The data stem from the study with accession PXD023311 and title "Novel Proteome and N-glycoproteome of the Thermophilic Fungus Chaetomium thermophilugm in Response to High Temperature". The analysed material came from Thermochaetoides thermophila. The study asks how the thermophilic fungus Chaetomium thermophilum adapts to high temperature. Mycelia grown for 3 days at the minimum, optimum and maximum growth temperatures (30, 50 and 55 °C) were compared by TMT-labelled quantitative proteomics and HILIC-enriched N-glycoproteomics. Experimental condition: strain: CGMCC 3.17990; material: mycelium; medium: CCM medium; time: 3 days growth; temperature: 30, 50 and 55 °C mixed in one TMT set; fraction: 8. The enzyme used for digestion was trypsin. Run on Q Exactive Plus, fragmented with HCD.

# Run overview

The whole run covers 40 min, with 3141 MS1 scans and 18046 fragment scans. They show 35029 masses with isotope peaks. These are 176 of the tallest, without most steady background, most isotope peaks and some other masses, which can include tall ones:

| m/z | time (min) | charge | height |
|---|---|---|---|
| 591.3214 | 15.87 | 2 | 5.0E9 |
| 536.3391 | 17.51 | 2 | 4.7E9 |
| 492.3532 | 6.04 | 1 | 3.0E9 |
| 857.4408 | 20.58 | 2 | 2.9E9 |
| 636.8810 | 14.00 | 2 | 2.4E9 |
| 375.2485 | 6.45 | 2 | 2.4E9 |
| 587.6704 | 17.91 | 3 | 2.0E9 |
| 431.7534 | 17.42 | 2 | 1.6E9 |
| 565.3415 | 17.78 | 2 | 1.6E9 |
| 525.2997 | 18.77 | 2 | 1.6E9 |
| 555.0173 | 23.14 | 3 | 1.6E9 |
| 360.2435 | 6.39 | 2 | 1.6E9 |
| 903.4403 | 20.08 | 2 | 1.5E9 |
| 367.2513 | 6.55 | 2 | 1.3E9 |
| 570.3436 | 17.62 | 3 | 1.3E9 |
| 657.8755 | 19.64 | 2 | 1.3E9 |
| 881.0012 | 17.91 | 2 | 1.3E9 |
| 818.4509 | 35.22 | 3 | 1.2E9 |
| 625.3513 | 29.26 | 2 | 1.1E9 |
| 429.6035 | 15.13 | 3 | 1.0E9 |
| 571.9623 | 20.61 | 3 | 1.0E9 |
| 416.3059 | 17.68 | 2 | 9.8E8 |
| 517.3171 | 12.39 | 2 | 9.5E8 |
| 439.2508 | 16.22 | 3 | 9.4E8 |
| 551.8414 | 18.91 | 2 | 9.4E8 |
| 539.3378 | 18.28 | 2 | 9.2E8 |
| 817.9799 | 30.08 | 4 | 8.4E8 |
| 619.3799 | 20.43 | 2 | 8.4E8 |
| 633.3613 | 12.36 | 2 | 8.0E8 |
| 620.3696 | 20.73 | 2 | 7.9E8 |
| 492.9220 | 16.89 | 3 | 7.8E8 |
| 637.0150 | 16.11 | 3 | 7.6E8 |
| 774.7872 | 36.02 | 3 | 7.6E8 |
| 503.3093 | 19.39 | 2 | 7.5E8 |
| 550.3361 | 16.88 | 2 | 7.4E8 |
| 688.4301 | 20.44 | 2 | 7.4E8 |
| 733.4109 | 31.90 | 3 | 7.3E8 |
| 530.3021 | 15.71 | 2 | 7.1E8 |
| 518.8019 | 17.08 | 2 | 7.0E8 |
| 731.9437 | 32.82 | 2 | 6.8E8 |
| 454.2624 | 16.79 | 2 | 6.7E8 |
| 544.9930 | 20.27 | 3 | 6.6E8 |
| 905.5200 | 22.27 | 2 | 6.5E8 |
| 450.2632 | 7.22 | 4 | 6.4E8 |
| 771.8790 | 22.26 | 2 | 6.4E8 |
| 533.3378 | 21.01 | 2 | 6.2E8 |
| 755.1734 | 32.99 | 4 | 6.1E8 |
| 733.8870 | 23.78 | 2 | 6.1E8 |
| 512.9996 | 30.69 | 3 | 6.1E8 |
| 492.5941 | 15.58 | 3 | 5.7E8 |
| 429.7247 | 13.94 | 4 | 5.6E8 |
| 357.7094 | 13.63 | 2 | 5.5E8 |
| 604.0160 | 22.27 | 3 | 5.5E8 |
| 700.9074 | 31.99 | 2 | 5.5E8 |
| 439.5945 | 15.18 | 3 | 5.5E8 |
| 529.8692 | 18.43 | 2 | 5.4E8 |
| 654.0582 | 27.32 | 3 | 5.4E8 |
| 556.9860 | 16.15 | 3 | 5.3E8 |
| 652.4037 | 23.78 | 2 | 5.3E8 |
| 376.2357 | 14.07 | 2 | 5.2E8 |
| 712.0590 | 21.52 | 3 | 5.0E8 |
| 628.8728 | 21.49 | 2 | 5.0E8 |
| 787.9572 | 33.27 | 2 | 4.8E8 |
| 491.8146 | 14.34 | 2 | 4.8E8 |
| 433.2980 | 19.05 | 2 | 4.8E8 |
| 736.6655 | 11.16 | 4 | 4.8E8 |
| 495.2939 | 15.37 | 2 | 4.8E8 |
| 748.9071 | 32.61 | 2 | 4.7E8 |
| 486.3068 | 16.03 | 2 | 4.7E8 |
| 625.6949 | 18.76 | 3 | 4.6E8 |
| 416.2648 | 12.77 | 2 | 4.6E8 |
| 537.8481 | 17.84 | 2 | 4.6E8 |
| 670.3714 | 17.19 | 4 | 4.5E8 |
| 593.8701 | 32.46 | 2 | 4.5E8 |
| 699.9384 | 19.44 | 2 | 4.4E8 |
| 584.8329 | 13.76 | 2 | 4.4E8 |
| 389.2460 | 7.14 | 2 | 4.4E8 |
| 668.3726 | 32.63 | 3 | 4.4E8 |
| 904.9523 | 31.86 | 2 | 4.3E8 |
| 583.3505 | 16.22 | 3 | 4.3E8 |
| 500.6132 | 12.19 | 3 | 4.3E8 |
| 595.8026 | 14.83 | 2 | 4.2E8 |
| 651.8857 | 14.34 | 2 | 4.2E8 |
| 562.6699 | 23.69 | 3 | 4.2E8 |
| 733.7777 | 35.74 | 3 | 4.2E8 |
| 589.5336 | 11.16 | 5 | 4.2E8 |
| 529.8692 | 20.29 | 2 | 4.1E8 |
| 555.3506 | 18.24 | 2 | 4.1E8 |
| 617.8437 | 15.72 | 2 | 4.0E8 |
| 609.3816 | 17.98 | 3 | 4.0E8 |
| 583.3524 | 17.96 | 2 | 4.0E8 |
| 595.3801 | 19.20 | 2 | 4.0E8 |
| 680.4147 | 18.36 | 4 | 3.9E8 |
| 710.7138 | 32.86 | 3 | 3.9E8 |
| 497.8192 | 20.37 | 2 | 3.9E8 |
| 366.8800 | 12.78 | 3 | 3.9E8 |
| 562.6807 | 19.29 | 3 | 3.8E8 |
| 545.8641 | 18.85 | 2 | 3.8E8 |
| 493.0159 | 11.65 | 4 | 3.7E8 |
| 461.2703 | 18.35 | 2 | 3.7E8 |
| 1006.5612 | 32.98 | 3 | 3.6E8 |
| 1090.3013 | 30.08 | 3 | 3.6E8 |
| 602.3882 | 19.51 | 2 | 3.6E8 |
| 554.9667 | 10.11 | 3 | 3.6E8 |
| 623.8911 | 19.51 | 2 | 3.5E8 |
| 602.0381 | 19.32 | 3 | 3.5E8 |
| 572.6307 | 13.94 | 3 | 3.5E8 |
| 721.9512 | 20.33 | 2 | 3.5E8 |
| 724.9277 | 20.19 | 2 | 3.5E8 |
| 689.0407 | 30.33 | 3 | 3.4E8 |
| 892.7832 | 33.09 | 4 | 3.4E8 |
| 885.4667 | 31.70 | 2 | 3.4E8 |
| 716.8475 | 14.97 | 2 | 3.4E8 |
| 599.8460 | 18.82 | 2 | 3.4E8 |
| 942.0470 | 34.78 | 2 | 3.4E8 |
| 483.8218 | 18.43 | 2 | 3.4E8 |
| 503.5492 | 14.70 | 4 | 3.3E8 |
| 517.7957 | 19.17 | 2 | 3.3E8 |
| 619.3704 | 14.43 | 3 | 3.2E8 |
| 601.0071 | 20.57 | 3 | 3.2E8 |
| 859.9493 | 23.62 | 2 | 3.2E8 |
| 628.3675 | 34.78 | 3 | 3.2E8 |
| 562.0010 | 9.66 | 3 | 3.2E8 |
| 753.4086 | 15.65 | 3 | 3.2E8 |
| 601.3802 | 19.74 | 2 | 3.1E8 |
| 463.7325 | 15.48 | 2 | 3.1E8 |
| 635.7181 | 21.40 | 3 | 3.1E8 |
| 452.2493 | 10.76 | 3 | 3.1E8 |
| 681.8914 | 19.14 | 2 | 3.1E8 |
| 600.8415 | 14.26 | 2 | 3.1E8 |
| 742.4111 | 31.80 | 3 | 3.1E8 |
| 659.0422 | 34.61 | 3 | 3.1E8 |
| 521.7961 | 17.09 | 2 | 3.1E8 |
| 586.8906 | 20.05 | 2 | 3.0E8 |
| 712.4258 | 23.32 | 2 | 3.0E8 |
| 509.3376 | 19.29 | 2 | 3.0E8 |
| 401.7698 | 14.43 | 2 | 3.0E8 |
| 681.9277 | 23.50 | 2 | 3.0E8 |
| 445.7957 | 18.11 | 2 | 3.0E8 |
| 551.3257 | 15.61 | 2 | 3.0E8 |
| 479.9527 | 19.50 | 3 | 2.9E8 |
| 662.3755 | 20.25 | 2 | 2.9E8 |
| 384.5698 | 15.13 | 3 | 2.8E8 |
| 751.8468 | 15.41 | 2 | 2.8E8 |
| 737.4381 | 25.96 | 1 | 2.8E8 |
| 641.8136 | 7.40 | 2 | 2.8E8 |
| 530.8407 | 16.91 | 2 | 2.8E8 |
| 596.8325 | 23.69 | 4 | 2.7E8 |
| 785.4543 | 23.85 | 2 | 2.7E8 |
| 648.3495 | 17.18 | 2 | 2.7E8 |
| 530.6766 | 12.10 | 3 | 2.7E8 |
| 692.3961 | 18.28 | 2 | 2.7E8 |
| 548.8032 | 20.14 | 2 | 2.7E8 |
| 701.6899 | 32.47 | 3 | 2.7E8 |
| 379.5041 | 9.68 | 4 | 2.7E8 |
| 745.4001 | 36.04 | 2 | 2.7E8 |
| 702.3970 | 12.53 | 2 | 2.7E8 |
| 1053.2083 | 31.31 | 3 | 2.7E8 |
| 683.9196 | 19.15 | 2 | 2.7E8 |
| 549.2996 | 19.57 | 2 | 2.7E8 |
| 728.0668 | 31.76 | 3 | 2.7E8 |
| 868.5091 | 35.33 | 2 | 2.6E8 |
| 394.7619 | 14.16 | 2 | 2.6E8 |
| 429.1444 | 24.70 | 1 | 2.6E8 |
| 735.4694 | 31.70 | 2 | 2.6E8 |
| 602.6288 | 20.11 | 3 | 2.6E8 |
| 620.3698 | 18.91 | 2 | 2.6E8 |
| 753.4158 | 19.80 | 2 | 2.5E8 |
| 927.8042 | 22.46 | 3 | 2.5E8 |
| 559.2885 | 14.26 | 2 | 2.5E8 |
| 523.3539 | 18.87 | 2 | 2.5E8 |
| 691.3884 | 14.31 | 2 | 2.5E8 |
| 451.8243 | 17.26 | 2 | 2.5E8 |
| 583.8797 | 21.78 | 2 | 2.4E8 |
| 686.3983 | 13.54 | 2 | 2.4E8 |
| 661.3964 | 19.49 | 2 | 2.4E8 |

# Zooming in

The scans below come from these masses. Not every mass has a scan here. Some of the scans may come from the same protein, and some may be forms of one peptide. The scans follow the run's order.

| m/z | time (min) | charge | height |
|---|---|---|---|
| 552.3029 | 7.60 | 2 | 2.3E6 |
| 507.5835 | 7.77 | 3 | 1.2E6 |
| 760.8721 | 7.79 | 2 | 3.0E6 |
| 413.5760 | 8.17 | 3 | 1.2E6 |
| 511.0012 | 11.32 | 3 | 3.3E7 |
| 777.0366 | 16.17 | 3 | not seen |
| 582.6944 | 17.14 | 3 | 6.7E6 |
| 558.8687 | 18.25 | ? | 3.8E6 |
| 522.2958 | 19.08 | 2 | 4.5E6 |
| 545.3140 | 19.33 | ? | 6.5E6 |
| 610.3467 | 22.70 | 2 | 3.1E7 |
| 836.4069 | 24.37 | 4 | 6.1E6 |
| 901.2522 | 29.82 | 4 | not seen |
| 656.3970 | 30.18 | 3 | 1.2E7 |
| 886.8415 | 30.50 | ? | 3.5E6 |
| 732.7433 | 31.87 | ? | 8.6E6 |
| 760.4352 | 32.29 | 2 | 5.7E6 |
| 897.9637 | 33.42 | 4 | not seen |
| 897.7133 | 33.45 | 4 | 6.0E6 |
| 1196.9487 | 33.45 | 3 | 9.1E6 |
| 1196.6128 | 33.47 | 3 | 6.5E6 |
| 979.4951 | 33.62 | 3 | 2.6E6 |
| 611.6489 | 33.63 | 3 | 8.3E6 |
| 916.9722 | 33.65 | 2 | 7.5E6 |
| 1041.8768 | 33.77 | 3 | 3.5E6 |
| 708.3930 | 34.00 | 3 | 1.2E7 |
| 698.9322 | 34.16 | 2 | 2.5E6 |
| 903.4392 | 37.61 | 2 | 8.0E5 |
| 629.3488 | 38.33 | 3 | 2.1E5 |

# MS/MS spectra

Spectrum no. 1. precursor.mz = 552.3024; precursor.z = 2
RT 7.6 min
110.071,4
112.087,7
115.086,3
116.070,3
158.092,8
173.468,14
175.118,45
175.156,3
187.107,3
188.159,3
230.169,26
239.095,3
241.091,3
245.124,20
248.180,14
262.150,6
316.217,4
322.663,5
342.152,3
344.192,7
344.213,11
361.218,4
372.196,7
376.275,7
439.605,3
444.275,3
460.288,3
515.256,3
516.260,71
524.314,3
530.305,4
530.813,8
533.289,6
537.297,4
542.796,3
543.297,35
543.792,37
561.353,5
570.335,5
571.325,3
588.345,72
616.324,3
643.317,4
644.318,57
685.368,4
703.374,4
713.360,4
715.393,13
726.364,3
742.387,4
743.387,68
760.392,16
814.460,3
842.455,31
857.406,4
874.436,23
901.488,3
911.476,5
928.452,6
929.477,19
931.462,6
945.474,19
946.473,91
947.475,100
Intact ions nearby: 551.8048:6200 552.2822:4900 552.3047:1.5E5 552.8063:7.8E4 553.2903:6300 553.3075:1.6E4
Explained peaks: y1 175.118; y2 262.150; y3 361.218; y4 460.288; y5 588.345; y6 703.374; y7 760.392; b1 344.213; b3 516.260; b4 644.318; b5 743.387; b6 842.455; y1-17 158.092; y2-17 245.124; y3-17 344.192; y5-18 570.335; y7-18 742.387; b5-17 726.364; b7-18 911.476; a1 316.217; a4 616.324; a5 715.393; a6 814.460; precursor-18^2 543.297; precursor-17^2 543.792; int(VS) 187.107; imm R-17 112.087; whole tag 230.169
Possible sequences: {"(+229.16)-NGDQVVSR": 0.99}
From: Uncharacterized protein (CTHT_0015440, G0S1Z9, Chaetomium thermophilum)

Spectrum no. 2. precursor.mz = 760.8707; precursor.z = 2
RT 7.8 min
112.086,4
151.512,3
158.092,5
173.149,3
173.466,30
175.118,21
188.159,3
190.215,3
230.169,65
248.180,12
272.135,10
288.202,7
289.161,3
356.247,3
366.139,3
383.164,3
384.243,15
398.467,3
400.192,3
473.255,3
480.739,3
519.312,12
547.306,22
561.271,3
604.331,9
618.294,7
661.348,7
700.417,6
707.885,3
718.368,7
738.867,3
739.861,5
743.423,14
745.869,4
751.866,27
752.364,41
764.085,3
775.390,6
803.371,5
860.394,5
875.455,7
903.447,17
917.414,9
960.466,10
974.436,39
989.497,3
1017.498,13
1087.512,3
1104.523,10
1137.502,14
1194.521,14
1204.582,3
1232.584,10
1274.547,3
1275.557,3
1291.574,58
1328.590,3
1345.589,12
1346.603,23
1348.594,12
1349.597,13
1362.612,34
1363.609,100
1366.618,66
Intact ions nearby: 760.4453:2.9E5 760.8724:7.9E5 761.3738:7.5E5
Explained peaks: y1 175.118; y2 289.161; y5 561.271; y6 618.294; y8 803.371; y9 860.394; y10 917.414; y11 974.436; y12 1137.502; y13 1194.521; b2 384.243; b3 547.306; b4 604.331; b5 661.348; b6 718.368; b7 775.390; b8 903.447; b9 960.466; b10 1017.498; b11 1104.523; b12 1232.584; y1-17 158.092; y2-17 272.135; y3-17 400.192; a2 356.247; a3 519.312; a8 875.455; a10 989.497; a12 1204.582; precursor-18^2 751.866; precursor-17^2 752.364; imm R-17 112.086; whole tag 230.169
Possible sequences: {"(+229.16)-PGYGGGGQGGSQNR": 0.99}
From: Transcription initiation factor TFIID subunit 10 (CTHT_0007610, G0RYR4, Chaetomium thermophilum)

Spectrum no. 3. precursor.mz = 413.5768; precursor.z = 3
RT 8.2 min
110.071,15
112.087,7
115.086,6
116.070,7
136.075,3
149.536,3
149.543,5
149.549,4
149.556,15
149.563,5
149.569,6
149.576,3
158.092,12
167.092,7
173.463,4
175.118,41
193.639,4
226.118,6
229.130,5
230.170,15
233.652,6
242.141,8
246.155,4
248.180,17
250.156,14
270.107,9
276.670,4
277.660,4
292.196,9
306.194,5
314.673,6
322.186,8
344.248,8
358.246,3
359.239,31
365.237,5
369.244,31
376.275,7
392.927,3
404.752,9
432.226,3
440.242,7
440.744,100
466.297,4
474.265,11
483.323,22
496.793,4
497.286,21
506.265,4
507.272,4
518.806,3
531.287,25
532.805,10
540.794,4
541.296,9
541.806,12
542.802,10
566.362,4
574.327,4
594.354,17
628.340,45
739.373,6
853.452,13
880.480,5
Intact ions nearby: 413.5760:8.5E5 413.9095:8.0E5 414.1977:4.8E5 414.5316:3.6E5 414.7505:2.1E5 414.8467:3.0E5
Explained peaks: y1 175.118; y2 246.155; y3 359.239; y4 474.265; y5 531.287; y6 628.340; y6^2 314.673; y8 853.452; b1^2 193.639; b2 483.323; b3^2 306.194; b6 880.480; b6^2 440.744; b7^2 497.286; b8^2 532.805; y1-17 158.092; y2-17 229.130; y7-17 739.373; b2-17 466.297; b2-17^2 233.652; b3-17 594.354; b6-17^2 432.226; int(PQ) 226.118; int(PGD) 270.107; imm R-17 112.087; whole tag 230.170
Possible sequences: {"(+229.16)-RPQPGDLAR": 0.99}
From: Mediator of RNA polymerase II transcription subunit 1 (CTHT_0063280, G0SEC7, Chaetomium thermophilum)

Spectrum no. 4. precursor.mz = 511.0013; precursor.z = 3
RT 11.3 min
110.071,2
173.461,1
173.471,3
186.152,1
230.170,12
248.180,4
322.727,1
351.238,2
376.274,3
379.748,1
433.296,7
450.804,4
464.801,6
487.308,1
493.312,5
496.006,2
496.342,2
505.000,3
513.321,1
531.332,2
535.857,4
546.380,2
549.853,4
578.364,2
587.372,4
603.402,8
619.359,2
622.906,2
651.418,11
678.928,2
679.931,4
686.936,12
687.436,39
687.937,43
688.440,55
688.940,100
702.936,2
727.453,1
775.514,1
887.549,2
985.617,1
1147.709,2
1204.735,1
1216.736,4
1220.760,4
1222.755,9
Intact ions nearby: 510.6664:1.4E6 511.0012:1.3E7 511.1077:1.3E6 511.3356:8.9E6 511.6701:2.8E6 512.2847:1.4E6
Explained peaks: no assignments
Possible sequences: unidentified

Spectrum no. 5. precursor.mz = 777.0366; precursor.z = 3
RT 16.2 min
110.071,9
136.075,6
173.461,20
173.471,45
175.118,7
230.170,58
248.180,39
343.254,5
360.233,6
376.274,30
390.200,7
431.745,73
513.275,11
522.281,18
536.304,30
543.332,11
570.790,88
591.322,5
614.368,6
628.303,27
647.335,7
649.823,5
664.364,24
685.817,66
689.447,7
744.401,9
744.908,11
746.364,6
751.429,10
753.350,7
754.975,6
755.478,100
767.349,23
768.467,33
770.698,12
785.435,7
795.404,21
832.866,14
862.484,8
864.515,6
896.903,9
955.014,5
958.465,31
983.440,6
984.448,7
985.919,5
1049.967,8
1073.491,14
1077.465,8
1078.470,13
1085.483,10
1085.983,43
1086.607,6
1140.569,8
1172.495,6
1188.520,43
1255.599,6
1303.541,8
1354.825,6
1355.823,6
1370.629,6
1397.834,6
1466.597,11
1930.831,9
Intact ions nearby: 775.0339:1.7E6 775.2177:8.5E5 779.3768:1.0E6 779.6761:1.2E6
Explained peaks: y1 376.274; y2 536.304; y3 664.364; y4 795.404; y5 958.465; y6 1073.491; y7 1188.520; y8 1303.541; y9 1466.597; b1 390.200; b3 862.484; b3^2 431.745; b4^2 513.275; b5 1140.569; b5^2 570.790; b6 1255.599; b6^2 628.303; b7 1370.629; b7^2 685.817; b8^2 767.349; b9^2 832.866; b10^2 896.903; y3-17 647.335; precursor-18^3 770.698; imm Y 136.075; whole tag 230.170
Possible sequences: {"(+229.16)-C(+57.02)K(+229.16)DYN(+0.98)DDYMQC(+57.02)K(+229.16) at M+1": 0.90}
From: NADH-ubiquinone oxidoreductase (CTHT_0010950, G0S0R3, Chaetomium thermophilum)

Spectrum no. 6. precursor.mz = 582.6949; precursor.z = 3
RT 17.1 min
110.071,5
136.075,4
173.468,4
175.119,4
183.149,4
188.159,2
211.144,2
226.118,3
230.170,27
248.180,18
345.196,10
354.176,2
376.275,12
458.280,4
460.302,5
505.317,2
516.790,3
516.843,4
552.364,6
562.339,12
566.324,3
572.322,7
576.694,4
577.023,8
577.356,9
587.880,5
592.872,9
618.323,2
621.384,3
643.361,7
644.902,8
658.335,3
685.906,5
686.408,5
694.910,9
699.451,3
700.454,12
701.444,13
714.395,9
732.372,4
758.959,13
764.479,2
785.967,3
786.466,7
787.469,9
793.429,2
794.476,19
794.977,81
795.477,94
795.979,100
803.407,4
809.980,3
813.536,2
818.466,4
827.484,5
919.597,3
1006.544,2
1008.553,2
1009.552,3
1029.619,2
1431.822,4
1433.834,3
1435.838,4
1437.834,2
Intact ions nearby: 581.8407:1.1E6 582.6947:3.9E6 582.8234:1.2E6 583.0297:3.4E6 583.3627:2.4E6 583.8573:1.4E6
Explained peaks: y1 376.275; y2 505.317; y3 562.339; y4 919.597; y4^2 460.302; y5^2 516.843; y6^2 552.364; y7^2 587.880; y8^2 644.902; y9^2 701.444; b1 345.196; b2 458.280; b3 572.322; b4 643.361; b5 714.395; b6 827.484; b7^2 592.872; b8^2 621.384; b9^2 685.906; precursor-18^3 576.694; precursor-17^3 577.023; whole tag 230.170; precursor-17^3 M+1 577.356; b9^2 M+1 686.408
Possible sequences: {"(+229.16)-DLNAAIK(+229.16)GEK(+229.16)": 0.99}
From: Zinc finger domain-containing protein (CTHT_0005220, G0RY32, Chaetomium thermophilum)

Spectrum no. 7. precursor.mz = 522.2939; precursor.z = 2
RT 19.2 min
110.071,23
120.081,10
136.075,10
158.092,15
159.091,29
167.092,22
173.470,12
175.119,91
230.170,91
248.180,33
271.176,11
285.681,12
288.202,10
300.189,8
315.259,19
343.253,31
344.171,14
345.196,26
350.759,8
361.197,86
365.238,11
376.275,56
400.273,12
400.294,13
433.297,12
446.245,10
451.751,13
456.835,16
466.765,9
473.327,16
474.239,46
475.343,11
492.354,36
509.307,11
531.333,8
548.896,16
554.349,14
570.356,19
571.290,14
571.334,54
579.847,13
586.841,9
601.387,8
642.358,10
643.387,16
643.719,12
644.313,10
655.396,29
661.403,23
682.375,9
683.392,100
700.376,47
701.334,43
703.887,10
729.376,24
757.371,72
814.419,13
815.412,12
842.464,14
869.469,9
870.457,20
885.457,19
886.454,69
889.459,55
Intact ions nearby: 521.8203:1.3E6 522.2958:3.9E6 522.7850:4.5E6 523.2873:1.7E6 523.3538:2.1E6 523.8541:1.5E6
Explained peaks: y1 175.119; y2 361.197; y5 644.313; y6 701.334; b1 343.253; b2 400.273; b4 554.349; b5 683.392; b6 869.469; y1-17 158.092; y2-17 344.171; a1 315.259; a5 655.396; imm W 159.091; whole tag 230.170
Possible sequences: {"(+229.16)-IGPGEWR": 0.55}
From: Putative phosphoinositide binding protein (CTHT_0022160, G0S411, Chaetomium thermophilum), if the peptide is right

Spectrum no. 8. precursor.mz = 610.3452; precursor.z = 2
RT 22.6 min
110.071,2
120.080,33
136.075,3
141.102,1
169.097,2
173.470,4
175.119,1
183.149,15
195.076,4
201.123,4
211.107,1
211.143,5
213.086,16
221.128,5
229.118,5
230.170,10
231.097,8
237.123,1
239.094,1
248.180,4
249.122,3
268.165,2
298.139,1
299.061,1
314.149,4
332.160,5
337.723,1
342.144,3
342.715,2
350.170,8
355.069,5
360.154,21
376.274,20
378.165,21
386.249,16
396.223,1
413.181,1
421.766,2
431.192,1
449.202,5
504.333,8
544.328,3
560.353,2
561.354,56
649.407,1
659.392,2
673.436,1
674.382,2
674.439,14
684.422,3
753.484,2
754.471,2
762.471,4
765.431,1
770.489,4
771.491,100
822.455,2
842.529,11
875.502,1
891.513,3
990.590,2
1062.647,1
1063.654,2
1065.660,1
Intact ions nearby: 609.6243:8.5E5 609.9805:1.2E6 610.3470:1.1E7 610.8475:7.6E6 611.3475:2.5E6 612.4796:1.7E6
Explained peaks: y1 376.274; y2 504.333; y3 561.354; y4 674.439; y4^2 337.723; y5 771.491; y5^2 386.249; y6 842.529; y6^2 421.766; b2 231.097; b3 378.165; b4 449.202; y3-17 544.328; y5-17 754.471; b2-18 213.086; b3-18 360.154; b4-18 431.192; a3 350.170; int(AP-28) 141.102; int(AP) 169.097; int(PI-28) 183.149; int(PI) 211.143; int(TF-28) 221.128; int(TF) 249.122; int(PIG) 268.165; int(PIGQ) 396.223; imm F 120.080; whole tag 230.170
Possible sequences: {"(+42.01)-STFAPIGQK(+229.16)": 0.99}
From: Zinc finger domain-containing protein (CTHT_0005220, G0RY32, Chaetomium thermophilum)

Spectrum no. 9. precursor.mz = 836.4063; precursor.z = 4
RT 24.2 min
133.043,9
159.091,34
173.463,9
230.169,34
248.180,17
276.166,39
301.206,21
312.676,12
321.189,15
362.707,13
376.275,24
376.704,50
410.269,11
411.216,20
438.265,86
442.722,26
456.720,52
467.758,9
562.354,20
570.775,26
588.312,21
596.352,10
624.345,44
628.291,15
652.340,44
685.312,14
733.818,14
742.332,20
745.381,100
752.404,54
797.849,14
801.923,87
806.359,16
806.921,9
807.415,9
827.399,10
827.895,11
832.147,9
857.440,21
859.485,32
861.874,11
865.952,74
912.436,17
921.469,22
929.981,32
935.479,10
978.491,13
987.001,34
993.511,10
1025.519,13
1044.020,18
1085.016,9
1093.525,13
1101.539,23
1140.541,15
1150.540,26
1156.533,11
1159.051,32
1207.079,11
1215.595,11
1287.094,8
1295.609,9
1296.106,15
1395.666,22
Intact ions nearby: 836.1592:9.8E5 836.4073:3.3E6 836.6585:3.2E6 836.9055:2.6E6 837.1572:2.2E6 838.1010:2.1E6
Explained peaks: y1 376.275; y2 562.354; y5 859.485; y7^2 588.312; y8^2 652.340; y9^2 745.381; y10^2 801.923; y11^2 865.952; y12^2 929.981; y13^2 987.001; y14^2 1044.020; y15^2 1101.539; y16^2 1159.051; y17^2 1215.595; y18^2 1295.609; b1 301.206; b2 438.265; b3 624.345; b3^2 312.676; b4 752.404; b4^2 376.704; b5 912.436; b5^2 456.720; b6 1025.519; b7 1140.541; b7^2 570.775; b8^2 628.291; b9^2 685.312; b10^2 742.332; b11^2 806.359; y11-17^2 857.440; y12-17^2 921.469; y13-17^2 978.491; y16-17^2 1150.540; y17-17^2 1207.079; y18-17^2 1287.094; b10-17^2 733.818; b11-17^2 797.849; b12-17^2 861.874; a2 410.269; a3 596.352; imm C(cam) 133.043; imm W 159.091; whole tag 230.169; y18^2 M+1 1296.106
Possible sequences: {"(+229.16)-AHWQC(+57.02)LDN(+0.98)NNQQLWQC(+57.02)RPAEWK(+229.16) at M+1": 0.85, "(+229.16)-AHWQC(+57.02)LDNN(+0.98)NQQLWQC(+57.02)RPAEWK(+229.16) at M+1": 0.05}
From: NADH-ubiquinone oxidoreductase (CTHT_0010950, G0S0R3, Chaetomium thermophilum)

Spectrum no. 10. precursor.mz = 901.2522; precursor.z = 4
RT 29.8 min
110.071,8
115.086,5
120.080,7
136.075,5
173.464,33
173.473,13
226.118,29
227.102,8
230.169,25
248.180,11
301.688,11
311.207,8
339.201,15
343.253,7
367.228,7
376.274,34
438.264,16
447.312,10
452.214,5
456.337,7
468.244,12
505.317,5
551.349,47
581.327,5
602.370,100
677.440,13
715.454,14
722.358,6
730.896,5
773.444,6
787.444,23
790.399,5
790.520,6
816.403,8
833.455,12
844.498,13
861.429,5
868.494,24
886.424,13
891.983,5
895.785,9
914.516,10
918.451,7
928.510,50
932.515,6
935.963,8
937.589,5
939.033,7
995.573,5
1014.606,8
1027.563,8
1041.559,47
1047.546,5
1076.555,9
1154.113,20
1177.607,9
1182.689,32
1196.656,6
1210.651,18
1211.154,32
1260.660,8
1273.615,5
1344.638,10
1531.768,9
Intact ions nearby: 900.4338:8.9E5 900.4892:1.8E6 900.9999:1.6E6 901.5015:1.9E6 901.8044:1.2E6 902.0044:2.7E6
Explained peaks: y1 376.274; y2 505.317; y3 602.370; y3^2 301.688; y4 715.454; y5 844.498; y7 1014.606; y9 1182.689; b1 367.228; b2 438.264; b3 551.349; b10^2 730.896; b11^2 787.444; b14^2 928.510; b16^2 1041.559; b18^2 1154.113; b19^2 1210.651; int(QP) 226.118; int(PE) 227.102; int(PQL) 339.201; int(QPEP) 452.214; int(EPQL) 468.244; int(PAGIEI) 581.327; imm H 110.071; imm F 120.080; whole tag 230.169; b19^2 M+1 1211.154
Possible sequences: {"(+229.16)-HAIPPWERPFIPGQPEPQLPAGIEIPEK(+229.16)": 0.99}
From: NADH-ubiquinone oxidoreductase (CTHT_0010950, G0S0R3, Chaetomium thermophilum)

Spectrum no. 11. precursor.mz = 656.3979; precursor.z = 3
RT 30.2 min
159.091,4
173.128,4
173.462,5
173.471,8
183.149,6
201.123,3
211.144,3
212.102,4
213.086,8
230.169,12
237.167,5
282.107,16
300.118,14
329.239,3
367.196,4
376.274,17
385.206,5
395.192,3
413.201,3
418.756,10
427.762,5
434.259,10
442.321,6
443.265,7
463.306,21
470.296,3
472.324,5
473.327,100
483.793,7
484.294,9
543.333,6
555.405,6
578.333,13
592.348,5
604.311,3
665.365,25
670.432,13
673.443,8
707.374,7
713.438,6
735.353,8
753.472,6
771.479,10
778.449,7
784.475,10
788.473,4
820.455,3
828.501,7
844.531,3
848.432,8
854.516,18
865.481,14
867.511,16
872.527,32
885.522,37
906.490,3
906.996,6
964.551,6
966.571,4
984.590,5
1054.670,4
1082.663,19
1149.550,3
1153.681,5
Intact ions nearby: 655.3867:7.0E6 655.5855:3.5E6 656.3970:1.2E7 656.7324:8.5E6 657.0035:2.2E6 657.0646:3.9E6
Explained peaks: y1 376.274; y2 473.327; y2^2 237.167; y4 673.443; y5 788.473; y6 885.522; y6^2 443.265; b1 329.239; b2 442.321; b3 555.405; b4 670.432; b5 771.479; b6 872.527; b8 1082.663; y6-18 867.511; y6-18^2 434.259; b5-18 753.472; b6-18 854.516; a6 844.531; a8 1054.670; int(SI-28) 173.128; int(PL-28) 183.149; int(SI) 201.123; int(PL) 211.144; int(PD) 213.086; int(PDS-18) 282.107; int(PDS) 300.118; int(LPDS) 413.201; whole tag 230.169
Possible sequences: {"(+229.16)-VLLDTTPLPDSIPK(+229.16)": 0.99}
From: NADH-ubiquinone oxidoreductase (CTHT_0010950, G0S0R3, Chaetomium thermophilum)

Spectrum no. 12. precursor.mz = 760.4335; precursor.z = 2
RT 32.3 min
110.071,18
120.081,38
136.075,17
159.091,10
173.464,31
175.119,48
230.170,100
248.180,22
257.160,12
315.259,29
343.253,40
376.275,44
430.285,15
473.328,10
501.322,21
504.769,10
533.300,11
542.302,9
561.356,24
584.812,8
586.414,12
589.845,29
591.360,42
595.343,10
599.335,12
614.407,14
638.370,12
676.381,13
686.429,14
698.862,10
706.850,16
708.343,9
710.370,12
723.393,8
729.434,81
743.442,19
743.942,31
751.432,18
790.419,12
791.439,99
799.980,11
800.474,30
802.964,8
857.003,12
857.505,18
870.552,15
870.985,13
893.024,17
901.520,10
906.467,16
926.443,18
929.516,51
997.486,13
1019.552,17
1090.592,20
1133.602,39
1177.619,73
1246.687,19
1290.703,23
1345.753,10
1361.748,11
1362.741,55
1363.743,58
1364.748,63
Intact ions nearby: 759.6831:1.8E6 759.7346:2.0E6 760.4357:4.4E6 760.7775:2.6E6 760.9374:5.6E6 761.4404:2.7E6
Explained peaks: y1 175.119; y5 591.360; y7 791.439; y8 906.467; y9 1019.552; y10 1090.592; y11 1177.619; b1 343.253; b2 430.285; b3 501.322; b4 614.407; b5 729.434; b6 800.474; b7 929.516; b9 1133.602; b10 1246.687; b11 1345.753; y2-17 257.160; a1 315.259; a3 473.328; a4 586.414; a7 901.520; precursor-18^2 751.432; imm F 120.081; whole tag 230.170
Possible sequences: {"(+229.16)-LSALDAEFGLVR": 0.99}
From: SET domain-containing protein (CTHT_0052690, G0SDR2, Chaetomium thermophilum)

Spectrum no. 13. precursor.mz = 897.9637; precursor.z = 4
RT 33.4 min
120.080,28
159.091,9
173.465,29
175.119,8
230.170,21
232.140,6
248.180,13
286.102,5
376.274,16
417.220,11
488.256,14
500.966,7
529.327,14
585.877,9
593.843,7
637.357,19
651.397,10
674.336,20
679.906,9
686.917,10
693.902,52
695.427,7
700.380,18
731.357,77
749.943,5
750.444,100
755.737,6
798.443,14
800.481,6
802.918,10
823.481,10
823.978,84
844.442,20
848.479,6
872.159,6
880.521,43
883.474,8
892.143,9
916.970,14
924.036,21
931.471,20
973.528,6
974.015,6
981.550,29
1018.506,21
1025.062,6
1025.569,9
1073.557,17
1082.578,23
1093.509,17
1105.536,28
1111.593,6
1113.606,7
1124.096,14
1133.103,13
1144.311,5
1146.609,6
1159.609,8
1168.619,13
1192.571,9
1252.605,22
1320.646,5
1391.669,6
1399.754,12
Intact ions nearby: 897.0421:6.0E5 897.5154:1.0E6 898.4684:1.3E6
Explained peaks: y1 175.119; y2 232.140; y4 417.220; y5 488.256; y6 674.336; y7 731.357; y8 844.442; y9 931.471; y10 1018.506; y11 1105.536; y12 1252.605; b6^2 529.327; b7^2 593.843; b8^2 637.357; b9^2 693.902; b10^2 750.444; b11^2 823.978; b12^2 880.521; b13^2 924.036; b14^2 981.550; b15^2 1025.062; b16^2 1082.578; b17^2 1133.103; b18^2 1168.619; y23-18^2 1192.571; b17-18^2 1124.096; b18-18^2 1159.609; imm F 120.080; imm W 159.091; whole tag 230.170; b15^2 M+1 1025.569
Possible sequences: {"(+229.16)-ANGIK(+229.16)DESILFLSDSDTAFSSSIGWANAGR at M+1": 0.99}
From: Peroxiredoxin AHP1 (AHP1, G0S1P8, Chaetomium thermophilum)

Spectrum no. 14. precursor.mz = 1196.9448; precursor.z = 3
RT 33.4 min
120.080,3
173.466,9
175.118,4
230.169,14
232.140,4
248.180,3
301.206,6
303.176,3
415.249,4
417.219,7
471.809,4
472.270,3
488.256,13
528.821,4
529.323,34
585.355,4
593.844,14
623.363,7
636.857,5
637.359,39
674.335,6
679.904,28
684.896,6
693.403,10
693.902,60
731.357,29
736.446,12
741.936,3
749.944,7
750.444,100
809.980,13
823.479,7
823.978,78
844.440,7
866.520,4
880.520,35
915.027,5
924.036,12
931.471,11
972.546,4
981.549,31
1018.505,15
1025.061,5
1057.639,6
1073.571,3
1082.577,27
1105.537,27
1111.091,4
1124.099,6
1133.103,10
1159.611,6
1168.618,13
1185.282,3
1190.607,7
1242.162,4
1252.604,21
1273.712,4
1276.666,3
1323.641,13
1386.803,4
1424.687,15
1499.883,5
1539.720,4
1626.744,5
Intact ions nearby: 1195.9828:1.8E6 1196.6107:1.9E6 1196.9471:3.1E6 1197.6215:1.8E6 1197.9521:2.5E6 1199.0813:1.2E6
Explained peaks: y1 175.118; y2 232.140; y3 303.176; y4 417.219; y5 488.256; y6 674.335; y7 731.357; y8 844.440; y9 931.471; y10 1018.505; y11 1105.537; y12 1252.604; y13 1323.641; y14 1424.687; y15 1539.720; y16 1626.744; b1 301.206; b2 415.249; b3 472.270; b4 585.355; b5^2 471.809; b6 1057.639; b6^2 529.323; b7^2 593.844; b8 1273.712; b8^2 637.359; b9 1386.803; b9^2 693.902; b10 1499.883; b10^2 750.444; b11^2 823.978; b12^2 880.520; b13^2 924.036; b14^2 981.549; b15^2 1025.061; b16^2 1082.577; b17^2 1133.103; b18^2 1168.618; b19^2 1242.162; b9-18^2 684.896; b10-17^2 741.936; b13-18^2 915.027; b14-18^2 972.546; b16-18^2 1073.571; b17-18^2 1124.099; b18-18^2 1159.611; b20-18^2 1276.666; precursor-18^3 1190.607; imm F 120.080; whole tag 230.169
Possible sequences: {"(+229.16)-ANGIK(+229.16)DESILFLSDSDTAFSSSIGWANAGR at M+1": 0.99}
From: Peroxiredoxin AHP1 (AHP1, G0S1P8, Chaetomium thermophilum)

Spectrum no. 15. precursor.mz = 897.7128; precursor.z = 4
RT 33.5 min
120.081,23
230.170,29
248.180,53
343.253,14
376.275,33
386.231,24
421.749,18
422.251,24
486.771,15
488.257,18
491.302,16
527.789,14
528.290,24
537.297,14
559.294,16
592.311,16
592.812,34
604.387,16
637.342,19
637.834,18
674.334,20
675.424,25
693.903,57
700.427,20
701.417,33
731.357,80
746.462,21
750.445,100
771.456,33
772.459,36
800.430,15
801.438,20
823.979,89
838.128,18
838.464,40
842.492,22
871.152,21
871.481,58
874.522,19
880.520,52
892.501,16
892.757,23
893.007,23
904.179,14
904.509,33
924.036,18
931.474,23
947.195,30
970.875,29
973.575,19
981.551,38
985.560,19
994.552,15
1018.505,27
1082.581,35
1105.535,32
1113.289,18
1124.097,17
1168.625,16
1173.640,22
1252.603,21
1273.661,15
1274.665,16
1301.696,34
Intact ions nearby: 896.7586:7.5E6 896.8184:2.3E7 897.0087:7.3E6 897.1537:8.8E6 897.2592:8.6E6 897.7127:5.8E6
Explained peaks: y5 488.257; y6 674.334; y7 731.357; y9 931.474; y10 1018.505; y11 1105.535; y12 1252.603; b9^2 693.903; b10^2 750.445; b11^2 823.979; b12^2 880.520; b13^2 924.036; b14^2 981.551; b16^2 1082.581; b18^2 1168.625; b17-18^2 1124.097; imm F 120.081; whole tag 230.170
Possible sequences: {"(+229.16)-ANGIK(+229.16)DESILFLSDSDTAFSSSIGWANAGR": 0.90}
From: Peroxiredoxin AHP1 (AHP1, G0S1P8, Chaetomium thermophilum)

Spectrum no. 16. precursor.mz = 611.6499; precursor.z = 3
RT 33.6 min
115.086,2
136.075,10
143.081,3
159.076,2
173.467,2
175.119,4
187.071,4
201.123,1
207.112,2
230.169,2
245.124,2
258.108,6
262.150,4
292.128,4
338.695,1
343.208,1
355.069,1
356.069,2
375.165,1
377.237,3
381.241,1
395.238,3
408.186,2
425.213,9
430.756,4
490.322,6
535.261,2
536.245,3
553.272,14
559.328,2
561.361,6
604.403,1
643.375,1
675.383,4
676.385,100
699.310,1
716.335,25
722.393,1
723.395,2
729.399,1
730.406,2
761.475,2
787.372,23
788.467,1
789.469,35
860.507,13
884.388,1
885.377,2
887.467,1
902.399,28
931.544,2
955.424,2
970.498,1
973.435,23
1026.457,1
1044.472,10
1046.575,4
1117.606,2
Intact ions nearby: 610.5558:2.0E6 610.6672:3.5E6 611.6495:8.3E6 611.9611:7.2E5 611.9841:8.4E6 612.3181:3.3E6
Explained peaks: y1 175.119; y2 262.150; y3 425.213; y4 553.272; y5 716.335; y6 787.372; y7 902.399; y8 973.435; y9 1044.472; b1 377.237; b2 490.322; b3 561.361; b4 676.385; b5 789.469; b6 860.507; b7 931.544; b8 1046.575; b9 1117.606; y2-17 245.124; y3-17 408.186; y4-18 535.261; y4-17 536.245; y5-17 699.310; y7-18 884.388; y7-17 885.377; y8-18 955.424; y9-18 1026.457; a5 761.475; int(AA-28) 115.086; int(AA) 143.081; int(AD-28) 159.076; int(AD) 187.071; int(AAD) 258.108; int(YQ) 292.128; imm Y 136.075; whole tag 230.169
Possible sequences: {"(+229.16)-FIADIAADAYQYSR": 0.99}
From: Transcription initiation factor TFIID subunit 10 (CTHT_0007610, G0RYR4, Chaetomium thermophilum)

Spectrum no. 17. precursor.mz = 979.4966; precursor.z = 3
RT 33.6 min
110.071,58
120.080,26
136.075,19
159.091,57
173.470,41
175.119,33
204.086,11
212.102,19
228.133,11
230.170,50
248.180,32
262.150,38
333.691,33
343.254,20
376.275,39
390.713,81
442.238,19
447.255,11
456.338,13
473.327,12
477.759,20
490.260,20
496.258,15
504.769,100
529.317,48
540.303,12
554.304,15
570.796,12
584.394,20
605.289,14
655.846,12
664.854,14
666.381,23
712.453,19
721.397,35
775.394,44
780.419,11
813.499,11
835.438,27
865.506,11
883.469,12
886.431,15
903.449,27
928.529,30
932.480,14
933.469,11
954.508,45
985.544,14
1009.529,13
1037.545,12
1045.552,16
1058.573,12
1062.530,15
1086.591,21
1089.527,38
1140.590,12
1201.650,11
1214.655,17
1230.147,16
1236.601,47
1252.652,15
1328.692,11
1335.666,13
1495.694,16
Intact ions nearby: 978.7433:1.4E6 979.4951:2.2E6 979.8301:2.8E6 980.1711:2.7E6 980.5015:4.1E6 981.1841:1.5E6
Explained peaks: y1 175.119; y4 490.260; y5 605.289; y7 775.394; y8 903.449; y9 1089.527; y10 1236.601; y11 1335.666; y12 1495.694; b1 343.254; b2 456.338; b3 584.394; b4 712.453; b5 813.499; b6 928.529; b7 985.544; b8 1086.591; b9 1214.655; b10 1328.692; y8-17 886.431; imm F 120.080; imm W 159.091; whole tag 230.170
Possible sequences: {"(+229.16)-ILQQTDGTQNLC(+57.02)VFWQGIDVTDR": 0.99}
From: SET domain-containing protein (CTHT_0052690, G0SDR2, Chaetomium thermophilum)

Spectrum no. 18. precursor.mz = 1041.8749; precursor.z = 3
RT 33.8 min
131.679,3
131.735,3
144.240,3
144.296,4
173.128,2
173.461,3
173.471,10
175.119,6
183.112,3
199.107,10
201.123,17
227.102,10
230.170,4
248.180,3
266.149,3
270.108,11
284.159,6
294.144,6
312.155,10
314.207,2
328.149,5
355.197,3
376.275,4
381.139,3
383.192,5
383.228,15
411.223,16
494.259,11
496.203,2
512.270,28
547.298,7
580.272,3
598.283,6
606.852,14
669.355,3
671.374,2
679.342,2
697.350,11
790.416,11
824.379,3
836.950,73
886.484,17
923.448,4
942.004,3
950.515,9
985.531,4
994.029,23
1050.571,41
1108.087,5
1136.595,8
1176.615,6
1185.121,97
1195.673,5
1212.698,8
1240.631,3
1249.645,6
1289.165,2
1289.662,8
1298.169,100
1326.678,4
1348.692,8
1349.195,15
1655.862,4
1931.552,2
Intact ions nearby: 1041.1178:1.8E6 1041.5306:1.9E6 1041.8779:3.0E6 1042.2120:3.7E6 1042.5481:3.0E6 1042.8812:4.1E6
Explained peaks: y1 175.119; y4 547.298; y9 1212.698; y9^2 606.852; y10^2 671.374; y13^2 836.950; y14^2 886.484; y15^2 950.515; y16^2 994.029; y17^2 1050.571; y18^2 1108.087; y19^2 1136.595; y20^2 1185.121; y21^2 1249.645; y22^2 1298.169; y23^2 1348.692; b23^2 1289.165; y7-17 985.531; y9-17 1195.673; y13-17 1655.862; y15-17^2 942.004; y20-17^2 1176.615; y21-18^2 1240.631; y22-17^2 1289.662; b3-17 312.155; b4-17 411.223; b5-17 512.270; int(SI-28) 173.128; int(SI-18) 183.112; int(TP) 199.107; int(SI) 201.123; int(PE) 227.102; int(PGD) 270.108; int(IVT) 314.207; int(TPE) 328.149; int(PGDL) 383.192; int(PEPGD) 496.203; int(PGDLSQ) 598.283; y23^2 M+1 1349.195
Possible sequences: {"QSIVTPEPGDLSQVPYAEPLWLRPQFR": 0.99}
From: Acyl-CoA dehydrogenase-like protein (CTHT_0063350, G0SED4, Chaetomium thermophilum)

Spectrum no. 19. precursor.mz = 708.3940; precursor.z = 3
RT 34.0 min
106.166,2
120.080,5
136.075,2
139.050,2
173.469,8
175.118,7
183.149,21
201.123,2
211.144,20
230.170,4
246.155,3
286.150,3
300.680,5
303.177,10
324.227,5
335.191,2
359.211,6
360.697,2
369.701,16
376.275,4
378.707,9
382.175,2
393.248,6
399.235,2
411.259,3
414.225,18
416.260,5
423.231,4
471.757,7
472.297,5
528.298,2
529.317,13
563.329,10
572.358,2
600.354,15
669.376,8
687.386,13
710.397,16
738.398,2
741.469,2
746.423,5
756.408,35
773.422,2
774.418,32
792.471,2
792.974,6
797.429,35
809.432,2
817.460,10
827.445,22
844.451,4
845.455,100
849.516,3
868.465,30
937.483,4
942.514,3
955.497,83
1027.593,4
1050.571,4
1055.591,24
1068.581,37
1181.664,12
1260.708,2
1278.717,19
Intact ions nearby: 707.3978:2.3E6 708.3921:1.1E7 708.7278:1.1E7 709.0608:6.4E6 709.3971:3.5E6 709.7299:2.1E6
Explained peaks: y1 175.118; y2 246.155; y3 303.177; y4 416.260; y5 563.329; y6 710.397; y7 797.429; y8 868.465; y9 955.497; y10 1068.581; y11 1181.664; y12 1278.717; b1 359.211; b2 472.297; b3 529.317; b4 600.354; b5 687.386; b6 774.418; b7 845.455; b8 942.514; b9 1055.591; y3-17 286.150; y4-17 399.235; y9-18 937.483; y10-18 1050.571; y12-18 1260.708; b5-18 669.376; b6-18 756.408; b7-18 827.445; a4 572.358; a6 746.423; a7 817.460; a9 1027.593; int(PL-28) 183.149; int(LS) 201.123; int(PL) 211.144; int(PLL) 324.227; int(SFF) 382.175; int(PLLS) 411.259; imm F 120.080; whole tag 230.170
Possible sequences: {"(+229.16)-EIGASSAPLLSASFFIGAR": 0.99}
From: NADH-ubiquinone oxidoreductase (CTHT_0010950, G0S0R3, Chaetomium thermophilum)

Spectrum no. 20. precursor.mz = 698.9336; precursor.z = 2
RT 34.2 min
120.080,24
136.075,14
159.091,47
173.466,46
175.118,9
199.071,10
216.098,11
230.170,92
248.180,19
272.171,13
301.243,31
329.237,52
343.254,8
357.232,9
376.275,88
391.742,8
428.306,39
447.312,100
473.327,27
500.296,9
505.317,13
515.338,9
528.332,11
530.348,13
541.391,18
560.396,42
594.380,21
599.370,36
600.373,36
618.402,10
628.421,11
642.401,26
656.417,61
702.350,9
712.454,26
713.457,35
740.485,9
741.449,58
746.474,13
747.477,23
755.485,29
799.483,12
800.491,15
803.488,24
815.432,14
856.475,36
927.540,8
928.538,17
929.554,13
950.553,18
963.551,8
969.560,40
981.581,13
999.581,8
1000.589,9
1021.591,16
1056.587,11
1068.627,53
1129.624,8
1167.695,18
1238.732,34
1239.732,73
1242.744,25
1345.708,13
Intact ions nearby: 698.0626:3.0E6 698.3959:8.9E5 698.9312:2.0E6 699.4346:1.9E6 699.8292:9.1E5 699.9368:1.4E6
Explained peaks: y1 376.275; y2 447.312; y3 594.380; y4 741.449; y5 856.475; y6 969.560; y7 1068.627; b1 329.237; b2 428.306; b3 541.391; b4 656.417; b5 803.488; b6 950.553; b7 1021.591; a1 301.243; a4 628.421; imm F 120.080; whole tag 230.170
Possible sequences: {"(+229.16)-VVLDFFAK(+229.16)": 0.99}
From: Dienelactone hydrolase domain-containing protein (CTHT_0013300, G0S1E4, Chaetomium thermophilum)

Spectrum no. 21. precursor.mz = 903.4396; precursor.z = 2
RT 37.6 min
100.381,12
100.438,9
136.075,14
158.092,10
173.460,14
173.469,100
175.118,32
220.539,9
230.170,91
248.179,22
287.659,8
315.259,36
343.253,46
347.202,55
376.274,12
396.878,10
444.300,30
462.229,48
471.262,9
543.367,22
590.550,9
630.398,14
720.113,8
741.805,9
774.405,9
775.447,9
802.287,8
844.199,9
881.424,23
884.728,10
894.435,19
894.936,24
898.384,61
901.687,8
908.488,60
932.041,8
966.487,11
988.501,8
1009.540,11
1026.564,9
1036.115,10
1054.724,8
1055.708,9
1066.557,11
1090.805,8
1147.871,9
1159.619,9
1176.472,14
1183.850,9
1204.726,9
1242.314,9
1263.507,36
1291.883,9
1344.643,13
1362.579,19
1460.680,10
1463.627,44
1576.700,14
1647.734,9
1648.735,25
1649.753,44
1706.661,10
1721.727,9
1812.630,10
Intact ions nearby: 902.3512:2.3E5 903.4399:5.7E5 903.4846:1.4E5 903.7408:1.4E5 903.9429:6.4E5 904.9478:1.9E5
Explained peaks: no assignments
Possible sequences: unassigned

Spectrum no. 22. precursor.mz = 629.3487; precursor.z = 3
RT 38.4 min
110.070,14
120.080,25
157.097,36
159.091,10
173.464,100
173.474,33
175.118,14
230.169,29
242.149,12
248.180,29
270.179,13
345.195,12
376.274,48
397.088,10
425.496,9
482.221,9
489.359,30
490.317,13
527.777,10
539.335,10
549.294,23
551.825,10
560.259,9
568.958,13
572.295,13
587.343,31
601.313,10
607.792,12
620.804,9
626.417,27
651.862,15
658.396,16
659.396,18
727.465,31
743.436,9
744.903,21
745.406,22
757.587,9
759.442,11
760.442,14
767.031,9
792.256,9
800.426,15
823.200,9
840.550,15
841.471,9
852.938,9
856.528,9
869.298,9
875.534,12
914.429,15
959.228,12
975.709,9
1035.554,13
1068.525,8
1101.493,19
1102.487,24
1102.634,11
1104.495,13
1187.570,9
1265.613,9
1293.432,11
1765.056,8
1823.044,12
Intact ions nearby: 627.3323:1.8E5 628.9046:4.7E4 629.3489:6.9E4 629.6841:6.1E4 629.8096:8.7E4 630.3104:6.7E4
Explained peaks: no assignments
Possible sequences: not identified

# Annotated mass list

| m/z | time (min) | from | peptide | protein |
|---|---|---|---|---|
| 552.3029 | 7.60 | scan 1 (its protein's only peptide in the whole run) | (+229.16)-NGDQVVSR | Uncharacterized protein (G0S1Z9) (rests on one peptide) |
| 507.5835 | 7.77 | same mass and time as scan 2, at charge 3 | (+229.16)-PGYGGGGQGGSQNR | Transcription initiation factor TFIID subunit 10 (G0RYR4) |
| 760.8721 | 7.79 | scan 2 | (+229.16)-PGYGGGGQGGSQNR | Transcription initiation factor TFIID subunit 10 (G0RYR4) |
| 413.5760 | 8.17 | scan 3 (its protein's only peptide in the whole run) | (+229.16)-RPQPGDLAR | Mediator of RNA polymerase II transcription subunit 1 (G0SEC7) (rests on one peptide) |
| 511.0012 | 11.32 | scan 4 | unknown | - |
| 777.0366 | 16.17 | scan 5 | (+229.16)-C(+57.02)K(+229.16)DYN(+0.98)DDYMQC(+57.02)K(+229.16) at M+1 | NADH-ubiquinone oxidoreductase (G0S0R3) |
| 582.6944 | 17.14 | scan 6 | (+229.16)-DLNAAIK(+229.16)GEK(+229.16) | Zinc finger domain-containing protein (G0RY32) |
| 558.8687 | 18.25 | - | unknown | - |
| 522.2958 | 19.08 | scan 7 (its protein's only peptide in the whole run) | (+229.16)-IGPGEWR (uncertain) | Putative phosphoinositide binding protein (G0S411), if the peptide is right (rests on one peptide) |
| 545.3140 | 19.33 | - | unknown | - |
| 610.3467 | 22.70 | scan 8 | (+42.01)-STFAPIGQK(+229.16) | Zinc finger domain-containing protein (G0RY32) |
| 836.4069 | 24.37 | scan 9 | (+229.16)-AHWQC(+57.02)LDN(+0.98)NNQQLWQC(+57.02)RPAEWK(+229.16) at M+1 | NADH-ubiquinone oxidoreductase (G0S0R3) |
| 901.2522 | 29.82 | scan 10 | (+229.16)-HAIPPWERPFIPGQPEPQLPAGIEIPEK(+229.16) | NADH-ubiquinone oxidoreductase (G0S0R3) |
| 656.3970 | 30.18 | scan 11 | (+229.16)-VLLDTTPLPDSIPK(+229.16) | NADH-ubiquinone oxidoreductase (G0S0R3) |
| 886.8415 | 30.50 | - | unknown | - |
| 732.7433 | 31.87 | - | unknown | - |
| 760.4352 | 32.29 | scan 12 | (+229.16)-LSALDAEFGLVR | SET domain-containing protein (G0SDR2) |
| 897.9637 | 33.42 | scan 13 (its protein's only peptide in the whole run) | (+229.16)-ANGIK(+229.16)DESILFLSDSDTAFSSSIGWANAGR at M+1 | AHP1 (rests on one peptide) |
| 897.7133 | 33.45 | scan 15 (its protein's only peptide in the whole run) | (+229.16)-ANGIK(+229.16)DESILFLSDSDTAFSSSIGWANAGR | AHP1 (rests on one peptide) |
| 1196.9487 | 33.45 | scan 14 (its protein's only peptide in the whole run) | (+229.16)-ANGIK(+229.16)DESILFLSDSDTAFSSSIGWANAGR at M+1 | AHP1 (rests on one peptide) |
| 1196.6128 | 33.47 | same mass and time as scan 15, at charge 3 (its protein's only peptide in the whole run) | (+229.16)-ANGIK(+229.16)DESILFLSDSDTAFSSSIGWANAGR | AHP1 (rests on one peptide) |
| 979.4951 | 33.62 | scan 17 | (+229.16)-ILQQTDGTQNLC(+57.02)VFWQGIDVTDR | SET domain-containing protein (G0SDR2) |
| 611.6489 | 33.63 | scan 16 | (+229.16)-FIADIAADAYQYSR | Transcription initiation factor TFIID subunit 10 (G0RYR4) |
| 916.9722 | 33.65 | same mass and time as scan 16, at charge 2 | (+229.16)-FIADIAADAYQYSR | Transcription initiation factor TFIID subunit 10 (G0RYR4) |
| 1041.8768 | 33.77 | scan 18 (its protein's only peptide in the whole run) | QSIVTPEPGDLSQVPYAEPLWLRPQFR | Acyl-CoA dehydrogenase-like protein (G0SED4) (rests on one peptide) |
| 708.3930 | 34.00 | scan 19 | (+229.16)-EIGASSAPLLSASFFIGAR | NADH-ubiquinone oxidoreductase (G0S0R3) |
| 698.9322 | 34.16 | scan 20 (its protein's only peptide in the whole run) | (+229.16)-VVLDFFAK(+229.16) | Dienelactone hydrolase domain-containing protein (G0S1E4) (rests on one peptide) |
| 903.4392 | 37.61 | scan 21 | unknown | - |
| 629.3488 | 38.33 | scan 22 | unknown | - |

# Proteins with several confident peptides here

- Scans 2 and 16: 2 peptides of Transcription initiation factor TFIID subunit 10 (CTHT_0007610, G0RYR4, Chaetomium thermophilum). These scans cover residues 105-118 and 165-178 of its 204 residues.
- Scans 5, 9, 10, 11 and 19: 5 peptides of NADH-ubiquinone oxidoreductase (CTHT_0010950, G0S0R3, Chaetomium thermophilum). These scans cover residues 12-25, 28-58, 97-118 and 154-181 of its 186 residues.
- Scans 6 and 8: 2 peptides of Zinc finger domain-containing protein (CTHT_0005220, G0RY32, Chaetomium thermophilum). These scans cover residues 2-10 and 383-392 of its 468 residues.
- Scans 12 and 17: 2 peptides of SET domain-containing protein (CTHT_0052690, G0SDR2, Chaetomium thermophilum). These scans cover residues 162-173 and 368-390 of its 505 residues.